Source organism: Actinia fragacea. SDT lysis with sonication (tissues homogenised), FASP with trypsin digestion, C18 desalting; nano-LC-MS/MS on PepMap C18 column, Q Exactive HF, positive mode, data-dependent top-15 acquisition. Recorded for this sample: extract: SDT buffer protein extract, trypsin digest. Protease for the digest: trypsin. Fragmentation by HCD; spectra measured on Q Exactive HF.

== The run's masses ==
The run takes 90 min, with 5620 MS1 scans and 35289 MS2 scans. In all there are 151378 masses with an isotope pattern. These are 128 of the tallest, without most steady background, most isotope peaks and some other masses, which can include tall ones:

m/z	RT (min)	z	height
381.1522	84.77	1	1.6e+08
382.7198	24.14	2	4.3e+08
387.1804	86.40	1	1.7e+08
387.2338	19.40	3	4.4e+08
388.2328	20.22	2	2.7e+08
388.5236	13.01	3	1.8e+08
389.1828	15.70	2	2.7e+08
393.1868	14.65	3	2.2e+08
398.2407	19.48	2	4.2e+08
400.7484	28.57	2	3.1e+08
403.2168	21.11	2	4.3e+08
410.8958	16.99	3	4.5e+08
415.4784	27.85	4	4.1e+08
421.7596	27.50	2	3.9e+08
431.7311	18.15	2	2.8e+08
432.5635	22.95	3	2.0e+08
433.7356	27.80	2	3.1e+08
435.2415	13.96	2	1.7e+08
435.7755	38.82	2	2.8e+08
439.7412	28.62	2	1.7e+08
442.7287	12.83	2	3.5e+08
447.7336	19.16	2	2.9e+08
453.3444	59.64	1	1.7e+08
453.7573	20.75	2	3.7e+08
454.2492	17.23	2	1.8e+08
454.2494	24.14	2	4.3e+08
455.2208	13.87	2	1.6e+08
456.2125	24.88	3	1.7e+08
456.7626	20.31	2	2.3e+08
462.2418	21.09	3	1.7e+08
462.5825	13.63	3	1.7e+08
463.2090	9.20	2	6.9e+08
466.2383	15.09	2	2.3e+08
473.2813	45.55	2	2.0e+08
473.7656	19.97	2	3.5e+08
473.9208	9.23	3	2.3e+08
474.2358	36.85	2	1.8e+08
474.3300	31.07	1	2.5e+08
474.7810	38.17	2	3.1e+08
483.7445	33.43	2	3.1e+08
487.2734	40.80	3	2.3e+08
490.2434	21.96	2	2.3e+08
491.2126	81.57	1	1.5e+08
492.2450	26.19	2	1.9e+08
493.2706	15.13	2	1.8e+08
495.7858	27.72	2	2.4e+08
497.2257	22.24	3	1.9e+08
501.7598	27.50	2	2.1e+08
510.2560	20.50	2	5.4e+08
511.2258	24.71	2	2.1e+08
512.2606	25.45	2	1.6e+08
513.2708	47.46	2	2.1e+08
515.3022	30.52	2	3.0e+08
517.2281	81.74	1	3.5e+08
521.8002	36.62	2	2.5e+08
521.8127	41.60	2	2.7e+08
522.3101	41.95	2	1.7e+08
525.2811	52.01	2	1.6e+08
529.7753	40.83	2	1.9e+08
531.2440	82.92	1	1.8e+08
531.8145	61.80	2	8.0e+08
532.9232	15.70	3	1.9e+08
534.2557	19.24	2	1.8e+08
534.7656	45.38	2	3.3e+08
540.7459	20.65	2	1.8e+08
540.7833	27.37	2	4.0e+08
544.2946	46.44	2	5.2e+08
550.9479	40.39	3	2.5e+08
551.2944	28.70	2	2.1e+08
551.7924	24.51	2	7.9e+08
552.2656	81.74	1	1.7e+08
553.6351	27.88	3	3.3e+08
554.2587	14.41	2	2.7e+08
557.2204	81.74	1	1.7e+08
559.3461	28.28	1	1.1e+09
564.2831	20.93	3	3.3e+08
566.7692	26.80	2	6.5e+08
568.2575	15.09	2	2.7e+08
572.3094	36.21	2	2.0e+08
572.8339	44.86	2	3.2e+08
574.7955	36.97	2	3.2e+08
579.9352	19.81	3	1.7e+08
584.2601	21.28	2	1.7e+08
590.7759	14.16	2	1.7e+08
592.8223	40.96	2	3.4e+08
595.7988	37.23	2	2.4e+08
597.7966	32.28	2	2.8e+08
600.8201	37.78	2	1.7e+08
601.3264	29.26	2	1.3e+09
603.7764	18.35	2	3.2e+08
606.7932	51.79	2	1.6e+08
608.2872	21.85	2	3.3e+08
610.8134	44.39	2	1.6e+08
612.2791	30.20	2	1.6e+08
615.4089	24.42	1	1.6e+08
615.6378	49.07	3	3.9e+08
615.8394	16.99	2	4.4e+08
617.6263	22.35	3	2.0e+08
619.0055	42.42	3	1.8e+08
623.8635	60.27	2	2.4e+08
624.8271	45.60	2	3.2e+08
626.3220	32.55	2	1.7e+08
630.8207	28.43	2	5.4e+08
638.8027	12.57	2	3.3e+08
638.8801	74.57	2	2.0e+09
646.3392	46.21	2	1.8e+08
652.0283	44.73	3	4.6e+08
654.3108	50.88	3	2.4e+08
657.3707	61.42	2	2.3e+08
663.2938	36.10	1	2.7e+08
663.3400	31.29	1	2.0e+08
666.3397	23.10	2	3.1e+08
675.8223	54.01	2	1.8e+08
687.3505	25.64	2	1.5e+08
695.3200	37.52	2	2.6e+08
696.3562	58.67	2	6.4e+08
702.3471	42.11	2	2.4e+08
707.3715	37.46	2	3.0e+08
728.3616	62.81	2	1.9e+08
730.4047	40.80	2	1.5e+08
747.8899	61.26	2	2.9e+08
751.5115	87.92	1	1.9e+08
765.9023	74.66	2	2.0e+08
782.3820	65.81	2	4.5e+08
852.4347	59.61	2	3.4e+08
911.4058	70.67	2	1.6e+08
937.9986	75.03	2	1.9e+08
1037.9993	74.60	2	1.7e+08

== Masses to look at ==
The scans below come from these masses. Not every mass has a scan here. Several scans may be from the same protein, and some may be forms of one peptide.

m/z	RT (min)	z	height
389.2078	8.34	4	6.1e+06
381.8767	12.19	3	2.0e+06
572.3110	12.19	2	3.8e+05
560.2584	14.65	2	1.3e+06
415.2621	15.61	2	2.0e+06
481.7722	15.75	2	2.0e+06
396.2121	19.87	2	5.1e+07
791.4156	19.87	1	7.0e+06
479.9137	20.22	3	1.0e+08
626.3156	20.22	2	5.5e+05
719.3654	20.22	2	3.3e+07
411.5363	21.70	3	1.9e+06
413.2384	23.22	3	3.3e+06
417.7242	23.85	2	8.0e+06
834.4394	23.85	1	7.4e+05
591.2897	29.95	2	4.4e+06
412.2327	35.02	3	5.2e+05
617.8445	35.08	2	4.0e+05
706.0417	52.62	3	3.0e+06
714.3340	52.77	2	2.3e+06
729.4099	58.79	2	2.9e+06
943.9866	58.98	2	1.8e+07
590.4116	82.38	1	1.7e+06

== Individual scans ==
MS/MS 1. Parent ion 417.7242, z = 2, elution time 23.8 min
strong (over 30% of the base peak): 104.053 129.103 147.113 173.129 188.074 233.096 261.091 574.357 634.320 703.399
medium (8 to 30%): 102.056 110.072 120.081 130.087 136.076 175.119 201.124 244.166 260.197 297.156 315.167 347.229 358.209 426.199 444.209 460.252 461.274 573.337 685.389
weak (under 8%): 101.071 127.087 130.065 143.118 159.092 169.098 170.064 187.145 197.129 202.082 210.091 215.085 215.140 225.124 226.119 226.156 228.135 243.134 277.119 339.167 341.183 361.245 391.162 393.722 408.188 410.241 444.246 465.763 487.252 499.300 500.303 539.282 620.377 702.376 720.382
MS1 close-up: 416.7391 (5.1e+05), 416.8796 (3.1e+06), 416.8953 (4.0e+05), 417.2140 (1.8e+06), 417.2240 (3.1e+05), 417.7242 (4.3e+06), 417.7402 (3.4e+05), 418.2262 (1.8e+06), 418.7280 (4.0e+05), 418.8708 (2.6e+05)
Peak annotations: y1 = 147.113, y2 = 260.197, y3 = 347.229, y4 = 461.274, y5 = 574.357, y6 = 703.399, b2 = 261.091, y1-H2O = 129.103, y1-NH3 = 130.087, y4-NH3 = 444.246, y6-H2O = 685.389, a2 = 233.096, int SL-CO = 173.129, int SL = 201.124, int NS = 202.082, int EI-CO = 215.140, int EI-H2O = 225.124, int IN = 228.135, int EI = 243.134, int INS-H2O = 297.156, int INS = 315.167, int EINS = 444.209, imm E = 102.056, imm M = 104.053
Putative peptide: MEINSLK (0.99)
Source protein: Major antigen-like (LOC116302485, A0A6P8ILG1, Actinia tenebrosa)

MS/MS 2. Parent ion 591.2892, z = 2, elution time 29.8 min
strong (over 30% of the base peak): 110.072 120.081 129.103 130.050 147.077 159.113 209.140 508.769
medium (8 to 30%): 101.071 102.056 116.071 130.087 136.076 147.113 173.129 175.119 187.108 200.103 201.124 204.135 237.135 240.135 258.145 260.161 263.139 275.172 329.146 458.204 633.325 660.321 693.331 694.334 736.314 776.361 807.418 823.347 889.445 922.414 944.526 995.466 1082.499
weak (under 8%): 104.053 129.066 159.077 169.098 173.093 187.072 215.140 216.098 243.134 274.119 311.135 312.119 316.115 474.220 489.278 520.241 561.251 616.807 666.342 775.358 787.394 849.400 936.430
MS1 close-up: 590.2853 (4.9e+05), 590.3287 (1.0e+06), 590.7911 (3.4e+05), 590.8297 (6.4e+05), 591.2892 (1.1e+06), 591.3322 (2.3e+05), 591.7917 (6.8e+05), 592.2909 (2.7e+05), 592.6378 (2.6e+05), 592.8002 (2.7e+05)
Peak annotations: y1 = 147.077, y2 = 260.161, y8 = 995.466, y9 = 1082.499, b2 = 187.108, b6 = 660.321, b8 = 922.414, y1-H2O = 129.066, y1-NH3 = 130.050, y2-NH3 = 243.134, b2-H2O = 169.098, a2 = 159.113, int SEKE = 474.220, int KEFD = 520.241, imm Q = 101.071, imm E = 102.056, imm F = 120.081
Putative peptide: VSSEKEFDLQ (0.99)
Source protein: Major antigen-like (LOC116302485, A0A6P8ILG1, Actinia tenebrosa)

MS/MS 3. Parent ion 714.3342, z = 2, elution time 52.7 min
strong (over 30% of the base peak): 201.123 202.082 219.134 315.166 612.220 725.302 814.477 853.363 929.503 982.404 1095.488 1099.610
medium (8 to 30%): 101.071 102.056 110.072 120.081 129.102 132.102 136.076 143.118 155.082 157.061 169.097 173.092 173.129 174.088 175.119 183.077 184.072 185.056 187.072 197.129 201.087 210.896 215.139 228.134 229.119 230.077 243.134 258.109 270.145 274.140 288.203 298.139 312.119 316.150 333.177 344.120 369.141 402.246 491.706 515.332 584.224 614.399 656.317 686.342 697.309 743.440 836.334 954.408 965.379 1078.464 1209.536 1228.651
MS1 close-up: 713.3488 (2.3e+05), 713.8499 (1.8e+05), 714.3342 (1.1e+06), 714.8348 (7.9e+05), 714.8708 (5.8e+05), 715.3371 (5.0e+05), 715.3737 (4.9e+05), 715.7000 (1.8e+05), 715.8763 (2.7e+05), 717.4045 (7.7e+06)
Peak annotations: y1 = 132.102, y2 = 219.134, y3 = 333.177, b2 = 230.077, b3 = 344.120, b5 = 612.220, b6 = 725.302, b7 = 853.363, b8 = 982.404, b8++ = 491.706, b9 = 1095.488, b10 = 1209.536, y2-H2O = 201.123, y3-H2O = 315.166, y3-NH3 = 316.150, y6-NH3 = 686.342, b7-NH3 = 836.334, b8-NH3 = 965.379, b9-NH3 = 1078.464, a2 = 202.082, a5 = 584.224, a6 = 697.309, a8 = 954.408, int EL-CO = 215.139, int LN = 228.134, int EL = 243.134, int QE = 258.109, imm Q = 101.071, imm E = 102.056, imm H = 110.072
Putative peptide: DNNMHIQELNSL (0.99)
Source protein: Major antigen-like (LOC116302485, A0A6P8ILG1, Actinia tenebrosa)

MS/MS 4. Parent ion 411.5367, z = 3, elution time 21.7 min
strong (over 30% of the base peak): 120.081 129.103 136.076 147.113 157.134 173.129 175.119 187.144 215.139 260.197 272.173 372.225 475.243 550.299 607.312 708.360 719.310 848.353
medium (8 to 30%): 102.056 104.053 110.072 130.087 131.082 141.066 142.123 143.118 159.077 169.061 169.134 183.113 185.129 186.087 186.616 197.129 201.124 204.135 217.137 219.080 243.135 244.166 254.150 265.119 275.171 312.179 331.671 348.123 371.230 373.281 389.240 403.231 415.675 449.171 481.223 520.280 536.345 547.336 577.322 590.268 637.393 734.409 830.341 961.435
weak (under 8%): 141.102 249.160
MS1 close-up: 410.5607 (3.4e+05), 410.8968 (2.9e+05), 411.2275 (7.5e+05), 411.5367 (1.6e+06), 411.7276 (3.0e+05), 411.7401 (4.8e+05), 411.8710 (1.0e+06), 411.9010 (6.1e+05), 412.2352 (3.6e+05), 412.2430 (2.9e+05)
Peak annotations: y1 = 175.119, y2 = 312.179, y3 = 475.243, y4 = 590.268, y5 = 719.310, y6 = 848.353, y7 = 961.435, y7++ = 481.223, b2 = 185.129, y6-H2O = 830.341, y6-H2O++ = 415.675, b3-H2O = 254.150, a2 = 157.134, a3 = 244.166, imm E = 102.056, imm H = 110.072, imm Y = 136.076
Putative peptide: IASLEEDYHR (0.99)
Source protein: Major antigen-like (LOC116302485, A0A6P8ILG1, Actinia tenebrosa)

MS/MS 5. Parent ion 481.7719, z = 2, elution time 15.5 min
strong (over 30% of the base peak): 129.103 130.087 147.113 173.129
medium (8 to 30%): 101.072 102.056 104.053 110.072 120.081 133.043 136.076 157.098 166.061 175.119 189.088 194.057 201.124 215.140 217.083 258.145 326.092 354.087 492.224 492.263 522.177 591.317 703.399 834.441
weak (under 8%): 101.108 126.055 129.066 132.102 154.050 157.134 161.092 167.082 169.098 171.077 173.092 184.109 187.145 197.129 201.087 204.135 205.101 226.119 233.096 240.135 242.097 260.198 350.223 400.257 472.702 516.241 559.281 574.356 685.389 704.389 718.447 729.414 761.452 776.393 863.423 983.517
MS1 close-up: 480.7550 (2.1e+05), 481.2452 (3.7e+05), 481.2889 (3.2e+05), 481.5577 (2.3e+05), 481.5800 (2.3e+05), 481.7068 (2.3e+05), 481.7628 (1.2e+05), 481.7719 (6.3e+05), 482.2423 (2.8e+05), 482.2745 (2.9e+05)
Relative to scan 1, this peptide measures about 128.10 Da heavier. The peaks in common include that scan's y1, y2, y5 and y6.
Peak annotations: y1 = 147.113, y2 = 260.198, y5 = 574.356, y6 = 703.399, y7 = 834.441, y1-H2O = 129.103, y1-NH3 = 130.087, y6-H2O = 685.389, a1 = 101.108, imm E = 102.056, imm M = 104.053
Putative peptide: KMEINSLK (0.99)
Source protein: Major antigen-like (LOC116302485, A0A6P8ILG1, Actinia tenebrosa)

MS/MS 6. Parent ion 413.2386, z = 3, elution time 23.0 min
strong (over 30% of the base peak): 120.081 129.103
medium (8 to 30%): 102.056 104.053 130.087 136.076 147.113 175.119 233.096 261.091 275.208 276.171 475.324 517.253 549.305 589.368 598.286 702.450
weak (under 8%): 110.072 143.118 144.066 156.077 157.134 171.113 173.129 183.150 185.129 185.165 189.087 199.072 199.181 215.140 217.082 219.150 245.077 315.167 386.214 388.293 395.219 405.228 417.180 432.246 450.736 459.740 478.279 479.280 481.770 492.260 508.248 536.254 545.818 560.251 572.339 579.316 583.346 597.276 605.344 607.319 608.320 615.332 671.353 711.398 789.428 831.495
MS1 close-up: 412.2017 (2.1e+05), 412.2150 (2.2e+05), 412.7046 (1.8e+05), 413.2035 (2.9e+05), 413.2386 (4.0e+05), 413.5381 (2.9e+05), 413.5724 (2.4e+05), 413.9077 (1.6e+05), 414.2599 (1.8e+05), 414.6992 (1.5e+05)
Peak annotations: y1 = 147.113, y2 = 275.208, y3 = 388.293, y4 = 475.324, y5 = 589.368, y6 = 702.450, y7 = 831.495, y8++ = 481.770, y9++ = 545.818, b2 = 276.171, b4 = 536.254, y1-H2O = 129.103, y1-NH3 = 130.087, y5-NH3 = 572.339, int INS = 315.167, imm E = 102.056, imm M = 104.053, imm F = 120.081
Putative peptide: FKMEINSLKK (0.99)
Source protein: Major antigen-like (LOC116302485, A0A6P8ILG1, Actinia tenebrosa)

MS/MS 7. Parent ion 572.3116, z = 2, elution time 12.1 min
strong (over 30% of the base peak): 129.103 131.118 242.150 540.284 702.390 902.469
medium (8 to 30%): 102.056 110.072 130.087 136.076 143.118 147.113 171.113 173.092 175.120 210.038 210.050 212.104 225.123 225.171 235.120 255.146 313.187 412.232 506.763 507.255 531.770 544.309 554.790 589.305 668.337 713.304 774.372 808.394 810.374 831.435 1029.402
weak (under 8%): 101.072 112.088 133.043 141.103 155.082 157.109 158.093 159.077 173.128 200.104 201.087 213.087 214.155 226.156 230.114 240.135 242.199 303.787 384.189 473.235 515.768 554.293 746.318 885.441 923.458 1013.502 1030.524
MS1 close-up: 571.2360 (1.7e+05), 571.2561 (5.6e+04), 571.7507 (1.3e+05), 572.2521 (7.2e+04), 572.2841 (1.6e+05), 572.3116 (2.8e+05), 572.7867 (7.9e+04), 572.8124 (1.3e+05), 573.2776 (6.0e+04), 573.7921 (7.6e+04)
Peak annotations: y1 = 147.113, y5 = 589.305, y6 = 702.390, y7 = 831.435, y8 = 902.469, y9 = 1030.524, y9++ = 515.768, b2 = 242.150, b3 = 313.187, y1-H2O = 129.103, y1-NH3 = 130.087, y8-NH3 = 885.441, y9-NH3 = 1013.502, y9-H2O++ = 506.763, y9-NH3++ = 507.255, b2-NH3 = 225.123, a2 = 214.155, imm Q = 101.072, imm E = 102.056, imm R-NH3 = 112.088
Putative peptide: LQAELGNRDK (0.99)
Source protein: Major antigen-like (LOC116302485, A0A6P8ILG1, Actinia tenebrosa)

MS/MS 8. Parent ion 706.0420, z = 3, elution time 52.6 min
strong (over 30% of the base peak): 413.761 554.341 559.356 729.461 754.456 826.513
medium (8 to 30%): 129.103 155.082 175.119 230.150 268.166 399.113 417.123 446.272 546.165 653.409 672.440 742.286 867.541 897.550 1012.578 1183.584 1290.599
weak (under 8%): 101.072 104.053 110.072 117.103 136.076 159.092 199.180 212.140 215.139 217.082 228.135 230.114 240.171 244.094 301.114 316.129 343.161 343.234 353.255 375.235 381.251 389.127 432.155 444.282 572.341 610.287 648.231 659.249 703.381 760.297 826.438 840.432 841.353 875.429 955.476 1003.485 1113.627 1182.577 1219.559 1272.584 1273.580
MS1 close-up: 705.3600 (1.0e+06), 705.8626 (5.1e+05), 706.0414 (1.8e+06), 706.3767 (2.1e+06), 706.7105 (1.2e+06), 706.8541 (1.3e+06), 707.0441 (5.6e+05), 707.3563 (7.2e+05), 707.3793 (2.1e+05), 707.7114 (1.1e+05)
Peak annotations: none
Putative peptide: no confident match

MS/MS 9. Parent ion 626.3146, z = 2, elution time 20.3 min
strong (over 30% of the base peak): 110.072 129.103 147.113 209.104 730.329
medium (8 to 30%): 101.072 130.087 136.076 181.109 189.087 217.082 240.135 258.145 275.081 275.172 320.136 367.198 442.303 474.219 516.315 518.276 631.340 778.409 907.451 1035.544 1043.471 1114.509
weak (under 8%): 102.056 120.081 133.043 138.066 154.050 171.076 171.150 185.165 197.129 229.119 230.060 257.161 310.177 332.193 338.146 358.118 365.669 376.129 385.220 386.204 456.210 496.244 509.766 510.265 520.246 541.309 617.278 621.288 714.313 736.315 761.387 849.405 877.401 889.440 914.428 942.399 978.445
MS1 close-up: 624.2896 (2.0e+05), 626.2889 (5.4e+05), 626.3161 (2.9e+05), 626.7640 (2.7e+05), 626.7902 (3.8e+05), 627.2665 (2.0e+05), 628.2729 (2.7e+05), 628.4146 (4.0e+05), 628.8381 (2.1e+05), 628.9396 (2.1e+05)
Peak annotations: y1 = 147.113, y2 = 275.172, y4 = 516.315, y5 = 631.340, y6 = 778.409, y7 = 907.451, y8 = 1035.544, y8++ = 518.276, b2 = 217.082, b4 = 474.219, b5 = 621.288, b6 = 736.315, b7 = 849.405, y1-H2O = 129.103, y1-NH3 = 130.087, y2-H2O = 257.161, y2-NH3 = 258.145, y3-H2O = 385.220, y3-NH3 = 386.204, y6-NH3 = 761.387, y7-H2O = 889.440, y8-NH3++ = 509.766, b4-H2O = 456.210, a2 = 189.087, imm Q = 101.072, imm E = 102.056, imm F = 120.081
Putative peptide: SEKEFDLQQK (0.99)
Source protein: Major antigen-like (LOC116302485, A0A6P8ILG1, Actinia tenebrosa)

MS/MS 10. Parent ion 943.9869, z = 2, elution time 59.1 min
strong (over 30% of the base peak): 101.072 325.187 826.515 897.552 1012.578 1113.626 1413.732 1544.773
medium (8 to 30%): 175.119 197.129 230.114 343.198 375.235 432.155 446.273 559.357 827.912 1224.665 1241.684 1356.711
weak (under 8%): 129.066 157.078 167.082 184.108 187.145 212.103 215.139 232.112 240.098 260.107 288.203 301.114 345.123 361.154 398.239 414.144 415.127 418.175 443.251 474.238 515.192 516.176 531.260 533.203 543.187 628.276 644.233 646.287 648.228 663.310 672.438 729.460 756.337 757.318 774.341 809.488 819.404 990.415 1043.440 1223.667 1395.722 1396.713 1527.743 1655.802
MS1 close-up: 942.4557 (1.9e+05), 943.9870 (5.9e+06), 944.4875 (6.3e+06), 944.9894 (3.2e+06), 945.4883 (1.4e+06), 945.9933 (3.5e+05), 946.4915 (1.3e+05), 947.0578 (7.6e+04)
Peak annotations: none
Putative peptide: none found

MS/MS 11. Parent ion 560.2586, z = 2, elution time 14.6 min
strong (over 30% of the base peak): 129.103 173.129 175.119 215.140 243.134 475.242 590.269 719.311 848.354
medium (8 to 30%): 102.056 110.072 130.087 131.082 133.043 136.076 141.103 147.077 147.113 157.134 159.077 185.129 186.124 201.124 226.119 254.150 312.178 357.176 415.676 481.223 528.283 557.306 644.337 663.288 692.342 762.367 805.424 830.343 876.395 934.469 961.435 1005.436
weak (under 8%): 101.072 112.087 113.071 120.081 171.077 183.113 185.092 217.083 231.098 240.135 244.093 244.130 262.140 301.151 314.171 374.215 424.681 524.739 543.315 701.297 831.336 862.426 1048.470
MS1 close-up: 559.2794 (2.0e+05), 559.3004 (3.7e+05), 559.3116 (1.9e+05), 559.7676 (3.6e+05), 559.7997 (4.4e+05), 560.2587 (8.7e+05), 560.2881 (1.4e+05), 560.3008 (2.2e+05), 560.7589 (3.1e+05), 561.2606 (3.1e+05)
Relative to scan 4, the neutral mass is about 113.09 Da lighter. Shared peaks include scan 4's y1, y2, y3, y4, y5, y6, y7 and y7++.
Peak annotations: y1 = 175.119, y2 = 312.178, y3 = 475.242, y4 = 590.269, y5 = 719.311, y6 = 848.354, y6++ = 424.681, y7 = 961.435, y7++ = 481.223, y8 = 1048.470, y8++ = 524.739, b2 = 159.077, y5-H2O = 701.297, y6-H2O = 830.343, y6-NH3 = 831.336, y6-H2O++ = 415.676, b3-H2O = 254.150, a2 = 131.082, int SL-CO = 173.129, int SL-H2O = 183.113, int SL = 201.124, int LE-CO = 215.140, int LE = 243.134, imm E = 102.056, imm H = 110.072, imm R-NH3 = 112.087, imm Y = 136.076
Putative peptide: ASLEEDYHR (0.99)
Source protein: Major antigen-like (LOC116302485, A0A6P8ILG1, Actinia tenebrosa)

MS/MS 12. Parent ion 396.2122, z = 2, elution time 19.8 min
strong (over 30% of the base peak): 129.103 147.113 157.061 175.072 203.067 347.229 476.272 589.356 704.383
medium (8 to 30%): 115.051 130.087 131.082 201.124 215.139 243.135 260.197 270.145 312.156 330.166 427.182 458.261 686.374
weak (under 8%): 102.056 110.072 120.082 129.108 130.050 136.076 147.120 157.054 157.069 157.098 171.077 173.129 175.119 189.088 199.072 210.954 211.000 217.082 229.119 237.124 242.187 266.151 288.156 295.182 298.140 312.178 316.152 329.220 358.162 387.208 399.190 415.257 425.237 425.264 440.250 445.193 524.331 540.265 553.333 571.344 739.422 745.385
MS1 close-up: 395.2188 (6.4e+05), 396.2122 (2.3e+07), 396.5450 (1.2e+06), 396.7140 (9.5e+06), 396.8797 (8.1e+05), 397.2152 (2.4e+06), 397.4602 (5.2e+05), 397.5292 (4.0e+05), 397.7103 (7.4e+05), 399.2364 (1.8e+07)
Peak annotations: y1 = 147.113, y2 = 260.197, y3 = 347.229, y4 = 476.272, y5 = 589.356, y5++ = 295.182, y6 = 704.383, b2 = 203.067, b3 = 316.152, b4 = 445.193, y1-H2O = 129.103, y1-NH3 = 130.087, y2-H2O = 242.187, y3-H2O = 329.220, y4-H2O = 458.261, y5-H2O = 571.344, y6-H2O = 686.374, b3-H2O = 298.140, b4-H2O = 427.182, a2 = 175.072, a3 = 288.156, prec-H2O++ = 387.208, int SL-CO = 173.129, int ES-CO = 189.088, int ES-H2O = 199.072, int SL = 201.124, int LE-CO = 215.139, int ES = 217.082, int DL = 229.119, int LE = 243.135, int LES-H2O = 312.156, int LES = 330.166, int DLE = 358.162, imm E = 102.056
Putative peptide: SDLESLK (0.99)
Source protein: Major antigen-like (LOC116302485, A0A6P8ILG1, Actinia tenebrosa)

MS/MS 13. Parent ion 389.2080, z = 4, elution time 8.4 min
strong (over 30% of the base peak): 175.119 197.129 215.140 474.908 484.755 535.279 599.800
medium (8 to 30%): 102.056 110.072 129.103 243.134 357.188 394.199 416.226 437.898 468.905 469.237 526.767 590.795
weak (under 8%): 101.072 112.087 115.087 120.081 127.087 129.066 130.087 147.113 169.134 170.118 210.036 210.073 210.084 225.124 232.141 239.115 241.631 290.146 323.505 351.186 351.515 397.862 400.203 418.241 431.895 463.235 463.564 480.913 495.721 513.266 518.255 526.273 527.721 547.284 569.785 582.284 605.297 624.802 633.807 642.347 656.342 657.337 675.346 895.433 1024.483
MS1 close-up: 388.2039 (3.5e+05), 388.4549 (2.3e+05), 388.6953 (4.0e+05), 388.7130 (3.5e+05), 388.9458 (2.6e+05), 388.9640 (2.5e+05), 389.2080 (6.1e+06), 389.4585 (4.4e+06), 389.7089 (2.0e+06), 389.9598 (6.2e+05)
Peak annotations: y1 = 175.119, y2 = 290.146, y3 = 418.241, y4 = 547.284, y5 = 675.346, y6++ = 416.226, y7++ = 484.755, y7+++ = 323.505, y8++ = 535.279, y8+++ = 357.188, y9++ = 599.800, y9+++ = 400.203, y10++ = 656.342, y10+++ = 437.898, y11+++ = 480.913, b2 = 243.134, y5-H2O = 657.337, y8-H2O++ = 526.273, y8-NH3++ = 526.767, y9-H2O++ = 590.795, b2-H2O = 225.124, a2 = 215.140, int TH = 239.115, imm Q = 101.072, imm E = 102.056, imm H = 110.072, imm R-NH3 = 112.087
Putative peptide: IEIETHRQEKDR (0.99)
Source protein: Major antigen-like (LOC116302485, A0A6P8ILG1, Actinia tenebrosa)

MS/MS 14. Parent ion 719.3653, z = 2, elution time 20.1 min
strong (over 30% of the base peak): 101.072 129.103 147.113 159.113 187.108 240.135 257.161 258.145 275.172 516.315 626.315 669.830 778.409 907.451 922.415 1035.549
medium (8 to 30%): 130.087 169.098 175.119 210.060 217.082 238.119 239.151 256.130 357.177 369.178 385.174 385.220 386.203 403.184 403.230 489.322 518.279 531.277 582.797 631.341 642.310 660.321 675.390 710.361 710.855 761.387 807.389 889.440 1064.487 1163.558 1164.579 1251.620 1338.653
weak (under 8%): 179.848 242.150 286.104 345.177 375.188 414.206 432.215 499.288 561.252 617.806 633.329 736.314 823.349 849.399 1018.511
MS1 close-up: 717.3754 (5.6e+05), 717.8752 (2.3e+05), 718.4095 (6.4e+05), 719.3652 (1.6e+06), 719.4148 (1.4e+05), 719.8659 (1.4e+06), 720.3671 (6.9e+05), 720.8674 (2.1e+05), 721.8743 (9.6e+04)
Compared with scan 9, the neutral mass is about 186.10 Da heavier. The two peak together, so the shorter may have broken off the longer in the ion source. Shared peaks include that scan's y1, y2, y4, y5, y6, y7, y8 and y8++. Shifted by that mass: that scan's b2 to 403.184 (b4 here), b4 to 660.321 (b6 here), b5 to 807.389 (b7 here), b6 to 922.415 (b8 here).
Peak annotations: y1 = 147.113, y2 = 275.172, y3 = 403.230, y4 = 516.315, y5 = 631.341, y6 = 778.409, y7 = 907.451, y8 = 1035.549, y8++ = 518.279, y9++ = 582.797, y10 = 1251.620, y10++ = 626.315, y11 = 1338.653, y11++ = 669.830, b2 = 187.108, b4 = 403.184, b5 = 531.277, b6 = 660.321, b7 = 807.389, b8 = 922.415, b10 = 1163.558, y1-H2O = 129.103, y1-NH3 = 130.087, y2-H2O = 257.161, y2-NH3 = 258.145, y3-H2O = 385.220, y3-NH3 = 386.203, y4-NH3 = 499.288, y6-NH3 = 761.387, y7-H2O = 889.440, y8-NH3 = 1018.511, y10-NH3++ = 617.806, b2-H2O = 169.098, b3-H2O = 256.130, b4-H2O = 385.174, b6-H2O = 642.310, a2 = 159.113, a4 = 375.188, prec-H2O++ = 710.361, prec-NH3++ = 710.855, int SE = 217.082, int LQ = 242.150, int SEK = 345.177, int DLQ = 357.177, imm Q = 101.072
Putative peptide: VSSEKEFDLQQK (0.99)
Source protein: Major antigen-like (LOC116302485, A0A6P8ILG1, Actinia tenebrosa)

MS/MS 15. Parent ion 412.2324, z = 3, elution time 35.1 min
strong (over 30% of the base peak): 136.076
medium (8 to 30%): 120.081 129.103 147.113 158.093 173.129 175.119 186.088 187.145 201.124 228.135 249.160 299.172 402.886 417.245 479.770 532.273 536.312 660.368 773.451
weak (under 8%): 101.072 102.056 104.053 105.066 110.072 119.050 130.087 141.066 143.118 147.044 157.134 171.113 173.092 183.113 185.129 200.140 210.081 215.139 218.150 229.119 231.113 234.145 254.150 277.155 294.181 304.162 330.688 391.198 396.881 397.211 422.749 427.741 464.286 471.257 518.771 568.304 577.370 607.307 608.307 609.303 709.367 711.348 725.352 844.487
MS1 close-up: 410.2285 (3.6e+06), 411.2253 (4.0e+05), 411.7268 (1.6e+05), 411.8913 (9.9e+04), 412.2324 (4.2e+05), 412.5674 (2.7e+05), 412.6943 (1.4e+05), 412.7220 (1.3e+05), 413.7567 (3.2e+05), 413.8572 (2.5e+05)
Peak annotations: y1 = 175.119, y2 = 304.162, y3 = 417.245, y4 = 532.273, y5 = 660.368, y5++ = 330.688, y6 = 773.451, y7 = 844.487, y7++ = 422.749, y8++ = 479.770, y9++ = 536.312, b2 = 277.155, b3 = 391.198, y1-NH3 = 158.093, y8-NH3++ = 471.257, a2 = 249.160, int AL-CO = 157.134, int AL = 185.129, int NA = 186.088, int LN-CO = 200.140, int DI-CO = 201.124, int LN = 228.135, int DI = 229.119, int LNA = 299.172, imm E = 102.056, imm Y = 136.076
Putative peptide: YLNALKDIER (0.99)
Source protein: Major antigen-like (LOC116302485, A0A6P8ILG1, Actinia tenebrosa)

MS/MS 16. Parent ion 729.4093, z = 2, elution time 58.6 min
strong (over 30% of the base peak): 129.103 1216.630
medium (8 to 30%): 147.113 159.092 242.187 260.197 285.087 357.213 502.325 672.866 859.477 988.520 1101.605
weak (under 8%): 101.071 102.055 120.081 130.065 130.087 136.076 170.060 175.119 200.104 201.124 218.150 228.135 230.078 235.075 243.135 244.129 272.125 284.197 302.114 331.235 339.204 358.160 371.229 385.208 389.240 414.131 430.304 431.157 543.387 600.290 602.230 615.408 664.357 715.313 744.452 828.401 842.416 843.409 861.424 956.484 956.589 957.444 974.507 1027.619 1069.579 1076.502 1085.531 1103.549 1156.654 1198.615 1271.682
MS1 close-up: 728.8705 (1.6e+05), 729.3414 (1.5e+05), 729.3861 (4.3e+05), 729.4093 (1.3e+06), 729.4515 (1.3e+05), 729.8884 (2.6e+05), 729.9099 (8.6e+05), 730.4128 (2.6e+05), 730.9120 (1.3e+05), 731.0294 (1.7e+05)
Peak annotations: none
Putative peptide: no reliable match

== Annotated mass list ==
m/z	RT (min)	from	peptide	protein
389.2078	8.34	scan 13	IEIETHRQEKDR	Major antigen-like (A0A6P8ILG1)
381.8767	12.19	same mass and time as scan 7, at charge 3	LQAELGNRDK	Major antigen-like (A0A6P8ILG1)
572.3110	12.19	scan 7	LQAELGNRDK	Major antigen-like (A0A6P8ILG1)
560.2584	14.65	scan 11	ASLEEDYHR	Major antigen-like (A0A6P8ILG1)
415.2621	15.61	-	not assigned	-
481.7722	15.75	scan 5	KMEINSLK	Major antigen-like (A0A6P8ILG1)
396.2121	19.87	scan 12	SDLESLK	Major antigen-like (A0A6P8ILG1)
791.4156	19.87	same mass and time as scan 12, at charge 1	SDLESLK	Major antigen-like (A0A6P8ILG1)
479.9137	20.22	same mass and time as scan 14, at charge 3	VSSEKEFDLQQK	Major antigen-like (A0A6P8ILG1)
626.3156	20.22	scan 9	SEKEFDLQQK	Major antigen-like (A0A6P8ILG1)
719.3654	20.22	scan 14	VSSEKEFDLQQK	Major antigen-like (A0A6P8ILG1)
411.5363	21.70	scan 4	IASLEEDYHR	Major antigen-like (A0A6P8ILG1)
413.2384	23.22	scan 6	FKMEINSLKK	Major antigen-like (A0A6P8ILG1)
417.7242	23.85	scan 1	MEINSLK	Major antigen-like (A0A6P8ILG1)
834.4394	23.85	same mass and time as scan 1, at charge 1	MEINSLK	Major antigen-like (A0A6P8ILG1)
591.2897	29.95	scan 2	VSSEKEFDLQ	Major antigen-like (A0A6P8ILG1)
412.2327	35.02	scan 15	YLNALKDIER	Major antigen-like (A0A6P8ILG1)
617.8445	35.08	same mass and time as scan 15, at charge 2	YLNALKDIER	Major antigen-like (A0A6P8ILG1)
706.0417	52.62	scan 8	not assigned	-
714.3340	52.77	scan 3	DNNMHIQELNSL	Major antigen-like (A0A6P8ILG1)
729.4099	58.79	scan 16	not assigned	-
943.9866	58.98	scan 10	not assigned	-
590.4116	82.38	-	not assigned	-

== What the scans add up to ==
- Scans 1, 2, 3, 4, 5, 6, 7, 9, 11, 12, 13, 14 and 15: 13 peptides of Major antigen-like (LOC116302485, A0A6P8ILG1, Actinia tenebrosa). These scans cover residues 1603-1614, 1657-1663, 1683-1692, 1741-1752, 1805-1814, 1952-1961, 1990-1999 and 2006-2017 of its 2835 residues.